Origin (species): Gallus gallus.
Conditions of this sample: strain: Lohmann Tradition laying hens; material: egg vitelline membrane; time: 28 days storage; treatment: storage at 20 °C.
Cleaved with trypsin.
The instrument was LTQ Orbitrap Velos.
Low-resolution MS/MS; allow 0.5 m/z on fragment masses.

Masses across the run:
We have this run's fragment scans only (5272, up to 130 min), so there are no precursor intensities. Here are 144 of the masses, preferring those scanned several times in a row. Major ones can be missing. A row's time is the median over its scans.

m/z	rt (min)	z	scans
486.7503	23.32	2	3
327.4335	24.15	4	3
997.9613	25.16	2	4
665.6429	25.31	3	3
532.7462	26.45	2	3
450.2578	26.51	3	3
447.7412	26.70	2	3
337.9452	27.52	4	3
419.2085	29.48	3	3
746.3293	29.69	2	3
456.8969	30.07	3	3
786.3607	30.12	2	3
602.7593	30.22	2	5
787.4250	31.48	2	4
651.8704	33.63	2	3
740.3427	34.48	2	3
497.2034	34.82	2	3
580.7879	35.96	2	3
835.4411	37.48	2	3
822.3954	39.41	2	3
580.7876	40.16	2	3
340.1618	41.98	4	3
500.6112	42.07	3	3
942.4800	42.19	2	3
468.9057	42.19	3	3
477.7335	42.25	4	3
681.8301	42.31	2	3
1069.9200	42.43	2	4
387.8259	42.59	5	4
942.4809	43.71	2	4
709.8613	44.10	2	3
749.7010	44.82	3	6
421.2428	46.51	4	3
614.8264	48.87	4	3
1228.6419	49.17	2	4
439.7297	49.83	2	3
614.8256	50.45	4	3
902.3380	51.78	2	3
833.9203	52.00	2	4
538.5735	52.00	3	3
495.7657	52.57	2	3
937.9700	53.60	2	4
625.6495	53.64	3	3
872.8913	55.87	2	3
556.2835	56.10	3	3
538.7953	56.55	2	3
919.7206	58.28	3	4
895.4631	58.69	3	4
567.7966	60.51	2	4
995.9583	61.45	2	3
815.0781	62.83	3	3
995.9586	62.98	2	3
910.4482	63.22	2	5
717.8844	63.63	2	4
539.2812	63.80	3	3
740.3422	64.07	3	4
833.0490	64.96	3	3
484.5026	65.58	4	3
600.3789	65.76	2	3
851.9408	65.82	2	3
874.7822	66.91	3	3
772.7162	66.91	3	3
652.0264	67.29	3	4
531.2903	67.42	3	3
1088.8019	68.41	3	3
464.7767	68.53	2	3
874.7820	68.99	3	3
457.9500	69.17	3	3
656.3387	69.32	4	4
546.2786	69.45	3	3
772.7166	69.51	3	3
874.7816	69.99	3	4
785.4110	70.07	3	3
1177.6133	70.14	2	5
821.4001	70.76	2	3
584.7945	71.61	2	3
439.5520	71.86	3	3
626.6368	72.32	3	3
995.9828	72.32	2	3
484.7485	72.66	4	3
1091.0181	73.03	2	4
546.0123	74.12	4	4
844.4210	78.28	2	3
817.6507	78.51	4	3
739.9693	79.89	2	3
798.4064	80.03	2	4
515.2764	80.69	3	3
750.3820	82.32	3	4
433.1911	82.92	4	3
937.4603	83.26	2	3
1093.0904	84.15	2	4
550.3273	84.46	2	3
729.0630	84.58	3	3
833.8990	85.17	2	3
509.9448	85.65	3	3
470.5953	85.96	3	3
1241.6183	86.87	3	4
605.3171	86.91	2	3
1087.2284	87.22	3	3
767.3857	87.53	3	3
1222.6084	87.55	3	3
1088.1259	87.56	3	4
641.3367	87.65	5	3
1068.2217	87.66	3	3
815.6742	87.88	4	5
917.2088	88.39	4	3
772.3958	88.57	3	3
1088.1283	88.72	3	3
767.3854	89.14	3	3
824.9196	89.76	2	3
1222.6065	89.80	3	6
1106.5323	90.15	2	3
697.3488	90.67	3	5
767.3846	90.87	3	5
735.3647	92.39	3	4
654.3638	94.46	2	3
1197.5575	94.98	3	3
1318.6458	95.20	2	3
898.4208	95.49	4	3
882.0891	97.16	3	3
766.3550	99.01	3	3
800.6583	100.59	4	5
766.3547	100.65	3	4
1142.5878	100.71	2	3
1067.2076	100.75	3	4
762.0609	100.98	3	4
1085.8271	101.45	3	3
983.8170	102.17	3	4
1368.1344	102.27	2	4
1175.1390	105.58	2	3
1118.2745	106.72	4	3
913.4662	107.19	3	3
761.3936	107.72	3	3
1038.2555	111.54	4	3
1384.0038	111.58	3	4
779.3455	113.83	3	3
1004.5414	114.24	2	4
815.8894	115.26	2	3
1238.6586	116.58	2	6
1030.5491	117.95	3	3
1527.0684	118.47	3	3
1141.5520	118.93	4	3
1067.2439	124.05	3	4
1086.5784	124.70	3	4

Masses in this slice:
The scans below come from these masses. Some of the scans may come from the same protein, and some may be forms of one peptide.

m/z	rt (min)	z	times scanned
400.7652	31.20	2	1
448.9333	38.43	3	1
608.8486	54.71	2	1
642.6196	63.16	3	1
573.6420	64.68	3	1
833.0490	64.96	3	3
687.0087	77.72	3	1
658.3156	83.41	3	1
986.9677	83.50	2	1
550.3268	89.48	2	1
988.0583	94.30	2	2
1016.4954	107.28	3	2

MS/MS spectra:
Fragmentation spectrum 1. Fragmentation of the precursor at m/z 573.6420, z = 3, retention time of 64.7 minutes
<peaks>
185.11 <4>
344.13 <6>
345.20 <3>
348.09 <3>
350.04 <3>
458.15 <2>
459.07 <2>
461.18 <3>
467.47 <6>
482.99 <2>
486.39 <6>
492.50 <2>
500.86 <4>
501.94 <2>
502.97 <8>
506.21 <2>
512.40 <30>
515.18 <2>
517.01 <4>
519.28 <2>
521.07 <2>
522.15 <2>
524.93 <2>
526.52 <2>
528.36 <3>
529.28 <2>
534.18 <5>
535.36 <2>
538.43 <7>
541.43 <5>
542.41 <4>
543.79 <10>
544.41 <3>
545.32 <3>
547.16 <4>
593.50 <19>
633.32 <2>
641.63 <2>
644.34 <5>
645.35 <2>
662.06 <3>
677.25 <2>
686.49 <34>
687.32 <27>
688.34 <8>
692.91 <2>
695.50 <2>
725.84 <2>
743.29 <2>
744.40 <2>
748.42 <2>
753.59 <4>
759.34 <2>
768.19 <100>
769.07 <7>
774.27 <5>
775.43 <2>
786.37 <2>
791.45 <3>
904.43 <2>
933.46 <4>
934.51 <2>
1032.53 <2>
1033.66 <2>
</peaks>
Peak identities: y4+ (461.18) | y6+ (687.32) | y6++ (344.13) | y7+ (786.37) | y9++ (486.39) | y10++ (543.79) | y11++ (593.50) | y12++ (686.49) | y13++ (768.19) | y13+++ (512.40) | b2+ (185.11) | b3+ (348.09) | b4+ (534.18) | b5+ (633.32) | b6+ (748.42) | b8+ (933.46) | b9+ (1032.53) | b4+ 13C (535.36) | y6+ 13C (688.34) | b8+ 13C (934.51)
Sequences that fit:
1. ALYWVDGKVPEQVSK (99%)
Source protein: Apolipoprotein B (APOB, A0A8V0XV56)

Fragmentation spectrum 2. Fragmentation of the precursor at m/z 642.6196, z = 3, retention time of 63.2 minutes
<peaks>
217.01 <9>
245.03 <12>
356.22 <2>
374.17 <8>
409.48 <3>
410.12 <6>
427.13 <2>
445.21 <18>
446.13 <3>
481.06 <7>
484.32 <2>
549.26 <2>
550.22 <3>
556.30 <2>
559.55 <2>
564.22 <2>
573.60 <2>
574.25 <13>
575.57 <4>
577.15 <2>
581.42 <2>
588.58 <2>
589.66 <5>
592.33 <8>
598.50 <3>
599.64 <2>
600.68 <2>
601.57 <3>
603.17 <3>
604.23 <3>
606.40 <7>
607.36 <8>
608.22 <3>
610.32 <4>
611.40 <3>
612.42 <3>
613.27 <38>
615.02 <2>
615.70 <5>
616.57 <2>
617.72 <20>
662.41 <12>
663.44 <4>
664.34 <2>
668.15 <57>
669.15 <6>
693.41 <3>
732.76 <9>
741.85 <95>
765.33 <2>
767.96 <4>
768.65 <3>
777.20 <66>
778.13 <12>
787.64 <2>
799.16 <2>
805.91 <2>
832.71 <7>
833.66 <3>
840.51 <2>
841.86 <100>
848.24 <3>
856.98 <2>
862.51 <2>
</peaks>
Peak identities: y5+ (662.41) | y10++ (617.72) | y11++ (668.15) | y12++ (741.85) | y13++ (777.20) | y14++ (841.86) | b2+ (245.03) | b3+ (374.17) | b4+ (445.21) | b5+ (592.33) | b6+ (693.41) | b3-H2O+ (356.22) | a2+ (217.01) | b5-H2O+ or y9++ (574.25) | y12-H2O++ or y12-NH3++ (732.76) | b4+ 13C (446.13) | y5+ 13C (663.44)
Sequences that fit:
1. DEEAFTSWAARPC(cam)TER (99%)
Source protein: Ovocleidin-17 (Q9PRS8)

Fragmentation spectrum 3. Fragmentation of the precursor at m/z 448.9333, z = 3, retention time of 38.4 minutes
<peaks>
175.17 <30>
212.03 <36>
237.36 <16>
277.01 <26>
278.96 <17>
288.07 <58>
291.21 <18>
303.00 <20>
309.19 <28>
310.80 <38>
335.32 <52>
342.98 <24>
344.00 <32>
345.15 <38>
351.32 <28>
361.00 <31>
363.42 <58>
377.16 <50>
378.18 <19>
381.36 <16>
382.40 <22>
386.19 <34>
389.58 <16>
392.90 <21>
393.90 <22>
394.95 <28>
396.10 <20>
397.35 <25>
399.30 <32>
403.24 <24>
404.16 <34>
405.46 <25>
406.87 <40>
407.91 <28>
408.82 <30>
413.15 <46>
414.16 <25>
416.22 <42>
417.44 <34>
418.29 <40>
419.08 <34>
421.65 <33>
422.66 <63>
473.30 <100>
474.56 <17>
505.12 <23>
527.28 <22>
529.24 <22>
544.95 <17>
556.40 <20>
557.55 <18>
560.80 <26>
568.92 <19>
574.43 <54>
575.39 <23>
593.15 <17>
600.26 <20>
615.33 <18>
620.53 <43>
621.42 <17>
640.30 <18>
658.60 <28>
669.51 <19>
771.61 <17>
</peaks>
Peak identities: y1+ (175.17) | y2+ (288.07) | y3+ (416.22) | y4+ (473.30) | y4++ (237.36) | y5+ (574.43) | y7++ (394.95) | b7+ (771.61) | b7++ (386.19) | y5+ 13C (575.39)
Sequences that fit:
1. KISEVTLTGQIR (99%)
Source protein: Apolipoprotein B (APOB, A0A8V0XV56)

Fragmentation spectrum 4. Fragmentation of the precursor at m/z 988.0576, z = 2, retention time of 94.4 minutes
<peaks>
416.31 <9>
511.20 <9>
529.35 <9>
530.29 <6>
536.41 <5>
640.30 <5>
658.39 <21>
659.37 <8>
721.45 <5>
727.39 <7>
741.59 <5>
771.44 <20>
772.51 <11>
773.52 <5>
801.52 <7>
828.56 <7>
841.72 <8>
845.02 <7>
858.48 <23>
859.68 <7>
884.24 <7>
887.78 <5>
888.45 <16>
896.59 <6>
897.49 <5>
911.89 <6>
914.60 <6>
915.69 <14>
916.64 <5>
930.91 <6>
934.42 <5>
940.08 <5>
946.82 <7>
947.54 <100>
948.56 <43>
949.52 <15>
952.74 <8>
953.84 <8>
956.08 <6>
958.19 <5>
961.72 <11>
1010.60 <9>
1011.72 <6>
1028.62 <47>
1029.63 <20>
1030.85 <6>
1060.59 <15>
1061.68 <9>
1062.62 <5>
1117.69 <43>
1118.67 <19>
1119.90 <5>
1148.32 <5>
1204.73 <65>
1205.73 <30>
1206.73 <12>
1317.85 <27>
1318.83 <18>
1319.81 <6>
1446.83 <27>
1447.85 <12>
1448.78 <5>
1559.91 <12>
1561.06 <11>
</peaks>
Peak identities: y4+ (536.41) | y6+ (721.45) | y8+ (947.54) | y9+ (1060.59) | y10+ (1117.69) | y11+ (1204.73) | y12+ (1317.85) | y13+ (1446.83) | y14+ (1559.91) | b4+ (416.31) | b5+ (529.35) | b6+ (658.39) | b7+ (771.44) | b8+ (858.48) | b9+ (915.69) | b10+ (1028.62) | b6-H2O+ (640.30) | b10-H2O+ (1010.60) | b7+ 13C (772.51) | b8+ 13C (859.68) | b9+ 13C (916.64) | y8+ 13C (948.56) | b10+ 13C (1029.63) | y9+ 13C (1061.68) | y10+ 13C (1118.67) | y11+ 13C (1205.73) | y12+ 13C (1318.83) | y13+ 13C (1447.85) | y14+ 13C (1561.06)
Sequences that fit:
1. LSSKLEISGLPENAYLLK (99%)
Source protein: Vitellogenin-2 (VTG2, P02845)

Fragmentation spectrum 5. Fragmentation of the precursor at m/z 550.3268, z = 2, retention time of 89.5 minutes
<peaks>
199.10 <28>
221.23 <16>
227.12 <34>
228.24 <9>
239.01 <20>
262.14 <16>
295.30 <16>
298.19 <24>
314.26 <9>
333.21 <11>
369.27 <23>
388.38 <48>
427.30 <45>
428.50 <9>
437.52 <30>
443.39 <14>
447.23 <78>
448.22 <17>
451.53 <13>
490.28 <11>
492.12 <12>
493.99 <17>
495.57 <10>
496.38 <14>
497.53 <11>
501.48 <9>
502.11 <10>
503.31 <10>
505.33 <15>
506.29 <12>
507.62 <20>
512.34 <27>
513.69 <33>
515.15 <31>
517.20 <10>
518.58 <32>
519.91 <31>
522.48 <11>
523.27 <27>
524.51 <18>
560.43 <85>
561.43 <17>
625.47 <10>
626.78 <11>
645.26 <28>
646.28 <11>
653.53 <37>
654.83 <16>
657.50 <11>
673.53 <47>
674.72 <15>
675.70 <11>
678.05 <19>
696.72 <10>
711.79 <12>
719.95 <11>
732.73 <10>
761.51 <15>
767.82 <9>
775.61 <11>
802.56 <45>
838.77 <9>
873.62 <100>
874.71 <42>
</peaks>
Peak identities: y2+ (262.14) | y3+ (333.21) | y4+ (447.23) | y5+ (560.43) | y6+ (673.53) | y7+ (802.56) | y8+ (873.62) | y8++ (437.52) | y9++ (493.99) | b3+ (298.19) | b4+ (427.30) | b6+ (653.53) | b5-H2O+ (522.48) | b4+ 13C (428.50) | y4+ 13C (448.22) | y5+ 13C (561.43) | y6+ 13C (674.72) | y8+ 13C (874.71)
Sequences that fit:
1. LLAELLNASR (99%)
Source protein: Ovocleidin-17 (Q9PRS8)

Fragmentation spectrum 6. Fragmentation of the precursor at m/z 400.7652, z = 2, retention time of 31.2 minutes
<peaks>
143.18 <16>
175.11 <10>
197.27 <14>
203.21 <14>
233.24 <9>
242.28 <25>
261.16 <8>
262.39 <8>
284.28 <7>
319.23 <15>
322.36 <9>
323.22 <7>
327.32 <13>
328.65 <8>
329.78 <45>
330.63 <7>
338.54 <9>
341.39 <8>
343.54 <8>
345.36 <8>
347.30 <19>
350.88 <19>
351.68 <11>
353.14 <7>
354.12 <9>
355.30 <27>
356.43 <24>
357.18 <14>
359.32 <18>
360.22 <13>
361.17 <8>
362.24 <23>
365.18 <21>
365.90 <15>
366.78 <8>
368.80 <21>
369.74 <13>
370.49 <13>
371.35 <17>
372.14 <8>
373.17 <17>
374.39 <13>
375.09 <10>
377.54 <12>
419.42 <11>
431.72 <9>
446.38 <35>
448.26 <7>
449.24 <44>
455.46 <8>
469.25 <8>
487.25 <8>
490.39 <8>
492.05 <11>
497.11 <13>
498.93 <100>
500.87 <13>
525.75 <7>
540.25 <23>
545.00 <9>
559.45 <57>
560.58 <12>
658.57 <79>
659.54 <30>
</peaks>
Peak identities: y3+ (347.30) | y4+ (446.38) | y5+ (559.45) | y6+ (658.57) | y6++ (329.78) | b2+ (143.18) | b3+ (242.28) | b4+ (355.30) | y5+ 13C (560.58) | y6+ 13C (659.54)
Sequences that fit:
1. AAVLVTVK (95%)
Source protein: Renin receptor (ATP6AP2, A0A8V0XAH4)

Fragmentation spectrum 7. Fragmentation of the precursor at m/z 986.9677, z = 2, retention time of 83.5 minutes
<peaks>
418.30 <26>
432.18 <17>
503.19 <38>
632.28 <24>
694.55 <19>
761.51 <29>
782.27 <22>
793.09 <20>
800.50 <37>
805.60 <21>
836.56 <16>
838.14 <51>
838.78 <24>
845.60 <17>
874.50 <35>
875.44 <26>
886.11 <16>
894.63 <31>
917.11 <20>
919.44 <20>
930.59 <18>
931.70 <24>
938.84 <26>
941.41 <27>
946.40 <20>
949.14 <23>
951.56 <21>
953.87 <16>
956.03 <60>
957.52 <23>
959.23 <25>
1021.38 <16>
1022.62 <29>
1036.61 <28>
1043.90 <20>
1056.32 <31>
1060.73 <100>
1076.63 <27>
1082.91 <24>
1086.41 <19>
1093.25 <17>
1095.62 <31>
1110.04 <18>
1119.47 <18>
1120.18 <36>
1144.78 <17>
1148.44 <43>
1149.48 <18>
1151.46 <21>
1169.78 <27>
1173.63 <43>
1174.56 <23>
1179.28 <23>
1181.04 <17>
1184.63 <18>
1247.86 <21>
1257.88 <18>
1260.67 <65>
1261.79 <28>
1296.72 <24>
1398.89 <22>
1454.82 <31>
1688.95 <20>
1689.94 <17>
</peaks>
Peak identities: y3+ (432.18) | y4+ (503.19) | y5+ (632.28) | y6+ (761.51) | y7+ (874.50) | y9+ (1173.63) | y10+ (1260.67) | y12+ (1454.82) | y14+ (1688.95) | y15++ (894.63) | b8+ (800.50) | y9+ 13C (1174.56) | y10+ 13C (1261.79) | y14+ 13C (1689.94)
Sequences that fit:
1. NAVSFGHSWILEEAPC(cam)R (99%)
Source protein: Vitellogenin-2 (VTG2, P02845)

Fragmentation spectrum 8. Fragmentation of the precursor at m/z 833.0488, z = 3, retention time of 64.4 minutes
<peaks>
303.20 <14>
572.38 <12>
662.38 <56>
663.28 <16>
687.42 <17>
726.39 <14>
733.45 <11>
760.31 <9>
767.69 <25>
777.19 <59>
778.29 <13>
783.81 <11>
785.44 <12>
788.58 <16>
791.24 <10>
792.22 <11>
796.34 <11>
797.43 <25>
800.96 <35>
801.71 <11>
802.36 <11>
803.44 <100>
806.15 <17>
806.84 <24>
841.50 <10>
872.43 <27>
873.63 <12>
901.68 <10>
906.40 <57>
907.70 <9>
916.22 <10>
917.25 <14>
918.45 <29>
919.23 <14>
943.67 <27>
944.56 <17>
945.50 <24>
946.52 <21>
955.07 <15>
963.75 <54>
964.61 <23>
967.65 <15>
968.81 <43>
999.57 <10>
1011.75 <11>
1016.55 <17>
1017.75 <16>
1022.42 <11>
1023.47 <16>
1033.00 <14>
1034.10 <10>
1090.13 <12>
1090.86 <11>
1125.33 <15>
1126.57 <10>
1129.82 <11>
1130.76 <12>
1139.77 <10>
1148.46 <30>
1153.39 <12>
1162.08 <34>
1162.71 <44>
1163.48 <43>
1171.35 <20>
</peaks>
Against scan 2, the neutral mass is about 571.29 Da heavier. The peaks in common include that scan's y5+, y13++ and y14++. Shifted by that mass: scan 2's b3+ to 945.50 (b8+ here), b4+ to 1016.55 (b9+ here).
Peak identities: y5+ (662.38) | y13++ (777.19) | y14++ (841.50) | y15++ (906.40) | y16++ (963.75) | b3+ (303.20) | b5+ (572.38) | b6+ (687.42) | b8+ (945.50) | b9+ (1016.55) | b16++ (918.45) | b20++ (1162.08) | y7-NH3+ (872.43) | y5+ 13C (663.28) | y7-NH3+ 13C (873.63)
Sequences that fit:
1. C(cam)AALRDEEAFTSWAARPC(cam)TER (90%)
Source protein: Ovocleidin-17 (Q9PRS8)

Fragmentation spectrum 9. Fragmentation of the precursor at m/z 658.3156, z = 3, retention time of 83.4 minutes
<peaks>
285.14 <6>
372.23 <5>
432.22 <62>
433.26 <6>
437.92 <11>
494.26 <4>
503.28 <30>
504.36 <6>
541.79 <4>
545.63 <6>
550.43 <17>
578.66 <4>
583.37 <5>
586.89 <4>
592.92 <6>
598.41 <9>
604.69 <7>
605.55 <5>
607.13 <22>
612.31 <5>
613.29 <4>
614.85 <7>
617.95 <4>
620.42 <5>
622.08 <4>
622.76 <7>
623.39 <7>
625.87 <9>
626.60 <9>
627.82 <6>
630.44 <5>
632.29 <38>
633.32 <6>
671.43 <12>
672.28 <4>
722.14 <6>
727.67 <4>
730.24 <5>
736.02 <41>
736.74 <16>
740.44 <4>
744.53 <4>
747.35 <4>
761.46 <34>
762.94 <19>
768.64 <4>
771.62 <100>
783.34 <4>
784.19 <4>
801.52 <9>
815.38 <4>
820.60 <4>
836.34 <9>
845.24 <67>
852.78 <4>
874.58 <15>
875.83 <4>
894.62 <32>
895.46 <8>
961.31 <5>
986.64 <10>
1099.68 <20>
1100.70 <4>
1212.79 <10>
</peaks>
The same neutral mass as scan 7, at another charge and at about the same time. Shared peaks include scan 7's y3+, y4+, y5+, y6+, y7+ and y15++.
Peak identities: y3+ (432.22) | y4+ (503.28) | y5+ (632.29) | y6+ (761.46) | y7+ (874.58) | y7++ (437.92) | y13++ (801.52) | y14++ (845.24) | y15++ (894.62) | b3+ (285.14) | b4+ (372.23) | b9+ (986.64) | b10+ (1099.68) | b10++ (550.43) | b11+ (1212.79) | b11++ (607.13) | b12++ (671.43) | b13++ (736.02) | b14++ (771.62) | y14-H2O++ or y14-NH3++ (836.34) | y3+ 13C (433.26) | y4+ 13C (504.36) | y5+ 13C (633.32) | b10+ 13C (1100.70)
Sequences that fit:
1. NAVSFGHSWILEEAPC(cam)R (99%)
Source protein: Vitellogenin-2 (VTG2, P02845)

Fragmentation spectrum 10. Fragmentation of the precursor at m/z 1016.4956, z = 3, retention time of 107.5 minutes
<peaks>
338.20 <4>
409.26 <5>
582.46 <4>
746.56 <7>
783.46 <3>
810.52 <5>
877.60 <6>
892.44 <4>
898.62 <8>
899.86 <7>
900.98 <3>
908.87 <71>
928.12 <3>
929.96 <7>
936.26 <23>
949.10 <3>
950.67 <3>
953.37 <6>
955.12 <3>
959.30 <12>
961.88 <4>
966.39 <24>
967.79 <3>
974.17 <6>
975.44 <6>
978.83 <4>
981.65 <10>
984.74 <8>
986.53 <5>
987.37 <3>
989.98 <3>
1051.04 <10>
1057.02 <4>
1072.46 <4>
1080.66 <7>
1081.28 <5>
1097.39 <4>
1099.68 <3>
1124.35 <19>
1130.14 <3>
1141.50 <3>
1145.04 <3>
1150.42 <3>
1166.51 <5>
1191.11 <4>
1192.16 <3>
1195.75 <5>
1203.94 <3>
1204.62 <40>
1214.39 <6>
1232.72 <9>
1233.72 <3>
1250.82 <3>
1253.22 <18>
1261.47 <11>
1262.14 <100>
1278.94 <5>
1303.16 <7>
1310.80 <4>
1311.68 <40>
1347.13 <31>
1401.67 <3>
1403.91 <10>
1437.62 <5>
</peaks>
Peak identities: y13++ (810.52) | y15++ (908.87) | y16++ (966.39) | y18++ (1080.66) | y19++ (1124.35) | y21++ (1261.47) | y23++ (1347.13) | y24+++ (936.26) | b11+ (1232.72) | b3-H2O+ (338.20) | b4-H2O+ (409.26) | b7-H2O+ (783.46) | b11+ 13C (1233.72)
Sequences that fit:
1. EILAVDC(cam)SQTDPVQSQLREQFEDALR (90%)
Source protein: Clusterin (CLU, A0A8V0Y0J2)

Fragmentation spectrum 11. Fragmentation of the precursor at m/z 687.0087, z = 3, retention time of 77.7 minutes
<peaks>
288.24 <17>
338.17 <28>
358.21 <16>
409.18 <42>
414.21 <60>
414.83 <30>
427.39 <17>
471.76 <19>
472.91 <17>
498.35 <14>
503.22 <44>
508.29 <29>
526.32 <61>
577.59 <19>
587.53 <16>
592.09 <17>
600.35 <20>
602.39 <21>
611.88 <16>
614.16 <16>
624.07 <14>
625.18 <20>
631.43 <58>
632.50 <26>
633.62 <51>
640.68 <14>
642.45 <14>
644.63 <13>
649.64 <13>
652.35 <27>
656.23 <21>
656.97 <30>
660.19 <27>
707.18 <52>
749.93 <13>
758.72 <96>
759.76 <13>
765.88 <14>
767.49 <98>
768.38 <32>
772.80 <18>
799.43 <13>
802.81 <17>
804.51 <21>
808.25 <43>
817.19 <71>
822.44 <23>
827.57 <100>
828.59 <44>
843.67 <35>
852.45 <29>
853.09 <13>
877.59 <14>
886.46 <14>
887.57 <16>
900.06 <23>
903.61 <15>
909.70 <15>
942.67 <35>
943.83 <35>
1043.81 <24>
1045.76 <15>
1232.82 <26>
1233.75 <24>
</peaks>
Relative to scan 10, the neutral mass is about 988.46 Da lighter. Recurring here: that scan's b11+. Moved by the same mass, divided by the ion's charge: scan 10's y21++ to 767.49 (y13++ here), y23++ to 852.45 (y15++ here).
Peak identities: y2+ (288.24) | y4+ (503.22) | y5+ (631.43) | y7+ (827.57) | y8+ (942.67) | y9+ (1043.81) | y13++ (767.49) | y14++ (817.19) | y15++ (852.45) | b4+ (427.39) | b5+ (526.32) | b11+ (1232.82) | b15++ (822.44) | b16++ (886.46) | b5-H2O+ (508.29) | b16-H2O++ (877.59) | a5+ (498.35) | y5+ 13C (632.50) | y7+ 13C (828.59) | b11+ 13C (1233.75)
Sequences that fit:
1. EILAVDC(cam)SQTDPVQSQLR (99%)
Source protein: Clusterin (CLU, A0A8V0Y0J2)

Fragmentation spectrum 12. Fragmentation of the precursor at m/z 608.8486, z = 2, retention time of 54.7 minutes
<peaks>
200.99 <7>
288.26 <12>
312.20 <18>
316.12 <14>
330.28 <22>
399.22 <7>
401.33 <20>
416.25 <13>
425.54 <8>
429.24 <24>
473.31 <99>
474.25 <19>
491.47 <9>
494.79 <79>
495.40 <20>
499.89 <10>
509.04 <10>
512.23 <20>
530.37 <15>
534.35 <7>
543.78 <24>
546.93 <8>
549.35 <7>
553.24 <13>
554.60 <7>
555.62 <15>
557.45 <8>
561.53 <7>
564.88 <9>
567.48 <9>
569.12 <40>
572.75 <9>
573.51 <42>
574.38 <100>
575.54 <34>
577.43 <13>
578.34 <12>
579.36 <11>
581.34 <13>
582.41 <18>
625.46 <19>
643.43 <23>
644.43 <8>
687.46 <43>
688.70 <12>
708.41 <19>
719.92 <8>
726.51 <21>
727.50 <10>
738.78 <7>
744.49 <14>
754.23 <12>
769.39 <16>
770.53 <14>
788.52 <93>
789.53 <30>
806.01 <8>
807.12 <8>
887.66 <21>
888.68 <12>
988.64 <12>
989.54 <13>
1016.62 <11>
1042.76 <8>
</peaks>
Compared with scan 3, the neutral mass is about 128.10 Da lighter. Recurring here: that scan's y2+, y3+, y4+ and y5+. Shifted by that mass: scan 3's b7+ to 643.43 (b6+ here).
Peak identities: y2+ (288.26) | y3+ (416.25) | y4+ (473.31) | y5+ (574.38) | y6+ (687.46) | y7+ (788.52) | y8+ (887.66) | y9+ (1016.62) | y9++ (509.04) | b3+ (330.28) | b4+ (429.24) | b5+ (530.37) | b6+ (643.43) | b7+ (744.49) | b10+ (1042.76) | y3-NH3+ (399.22) | b3-H2O+ (312.20) | b5-H2O+ (512.23) | b6-H2O+ (625.46) | b7-H2O+ (726.51) | a4+ (401.33) | y4+ 13C (474.25) | y5+ 13C (575.54) | b6+ 13C (644.43) | b7-H2O+ 13C (727.50) | y7+ 13C (789.53) | y8+ 13C (888.68)
Sequences that fit:
1. ISEVTLTGQIR (99%)
Source protein: Apolipoprotein B (APOB, A0A8V0XV56)

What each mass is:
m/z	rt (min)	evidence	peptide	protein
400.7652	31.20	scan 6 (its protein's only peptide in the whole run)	AAVLVTVK	ATP6AP2 (rests on one peptide)
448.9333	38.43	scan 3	KISEVTLTGQIR	APOB
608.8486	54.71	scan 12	ISEVTLTGQIR	APOB
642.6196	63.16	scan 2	DEEAFTSWAARPC(cam)TER	Ovocleidin-17 (Q9PRS8)
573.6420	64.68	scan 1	ALYWVDGKVPEQVSK	APOB
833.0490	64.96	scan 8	C(cam)AALRDEEAFTSWAARPC(cam)TER	Ovocleidin-17 (Q9PRS8)
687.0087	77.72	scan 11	EILAVDC(cam)SQTDPVQSQLR	CLU
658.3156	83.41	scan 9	NAVSFGHSWILEEAPC(cam)R	VTG2
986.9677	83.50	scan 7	NAVSFGHSWILEEAPC(cam)R	VTG2
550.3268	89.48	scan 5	LLAELLNASR	Ovocleidin-17 (Q9PRS8)
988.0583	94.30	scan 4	LSSKLEISGLPENAYLLK	VTG2
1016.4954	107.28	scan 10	EILAVDC(cam)SQTDPVQSQLREQFEDALR	CLU

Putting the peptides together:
- Scans 1, 3 and 12: 3 peptides of Apolipoprotein B (APOB, A0A8V0XV56). These scans cover residues 710-724 and 1092-1103 of its 4631 residues.
- Scans 2, 5 and 8: 3 peptides of Ovocleidin-17 (Q9PRS8). These scans cover residues 53-62 and 113-133 of its 142 residues.
- Scans 4, 7 and 9: 2 peptides of Vitellogenin-2 (VTG2, P02845). These scans cover residues 54-71 and 1740-1756 of its 1850 residues.
- Scans 10 and 11: 2 peptides of Clusterin (CLU, A0A8V0Y0J2). These scans cover residues 360-385 of its 503 residues.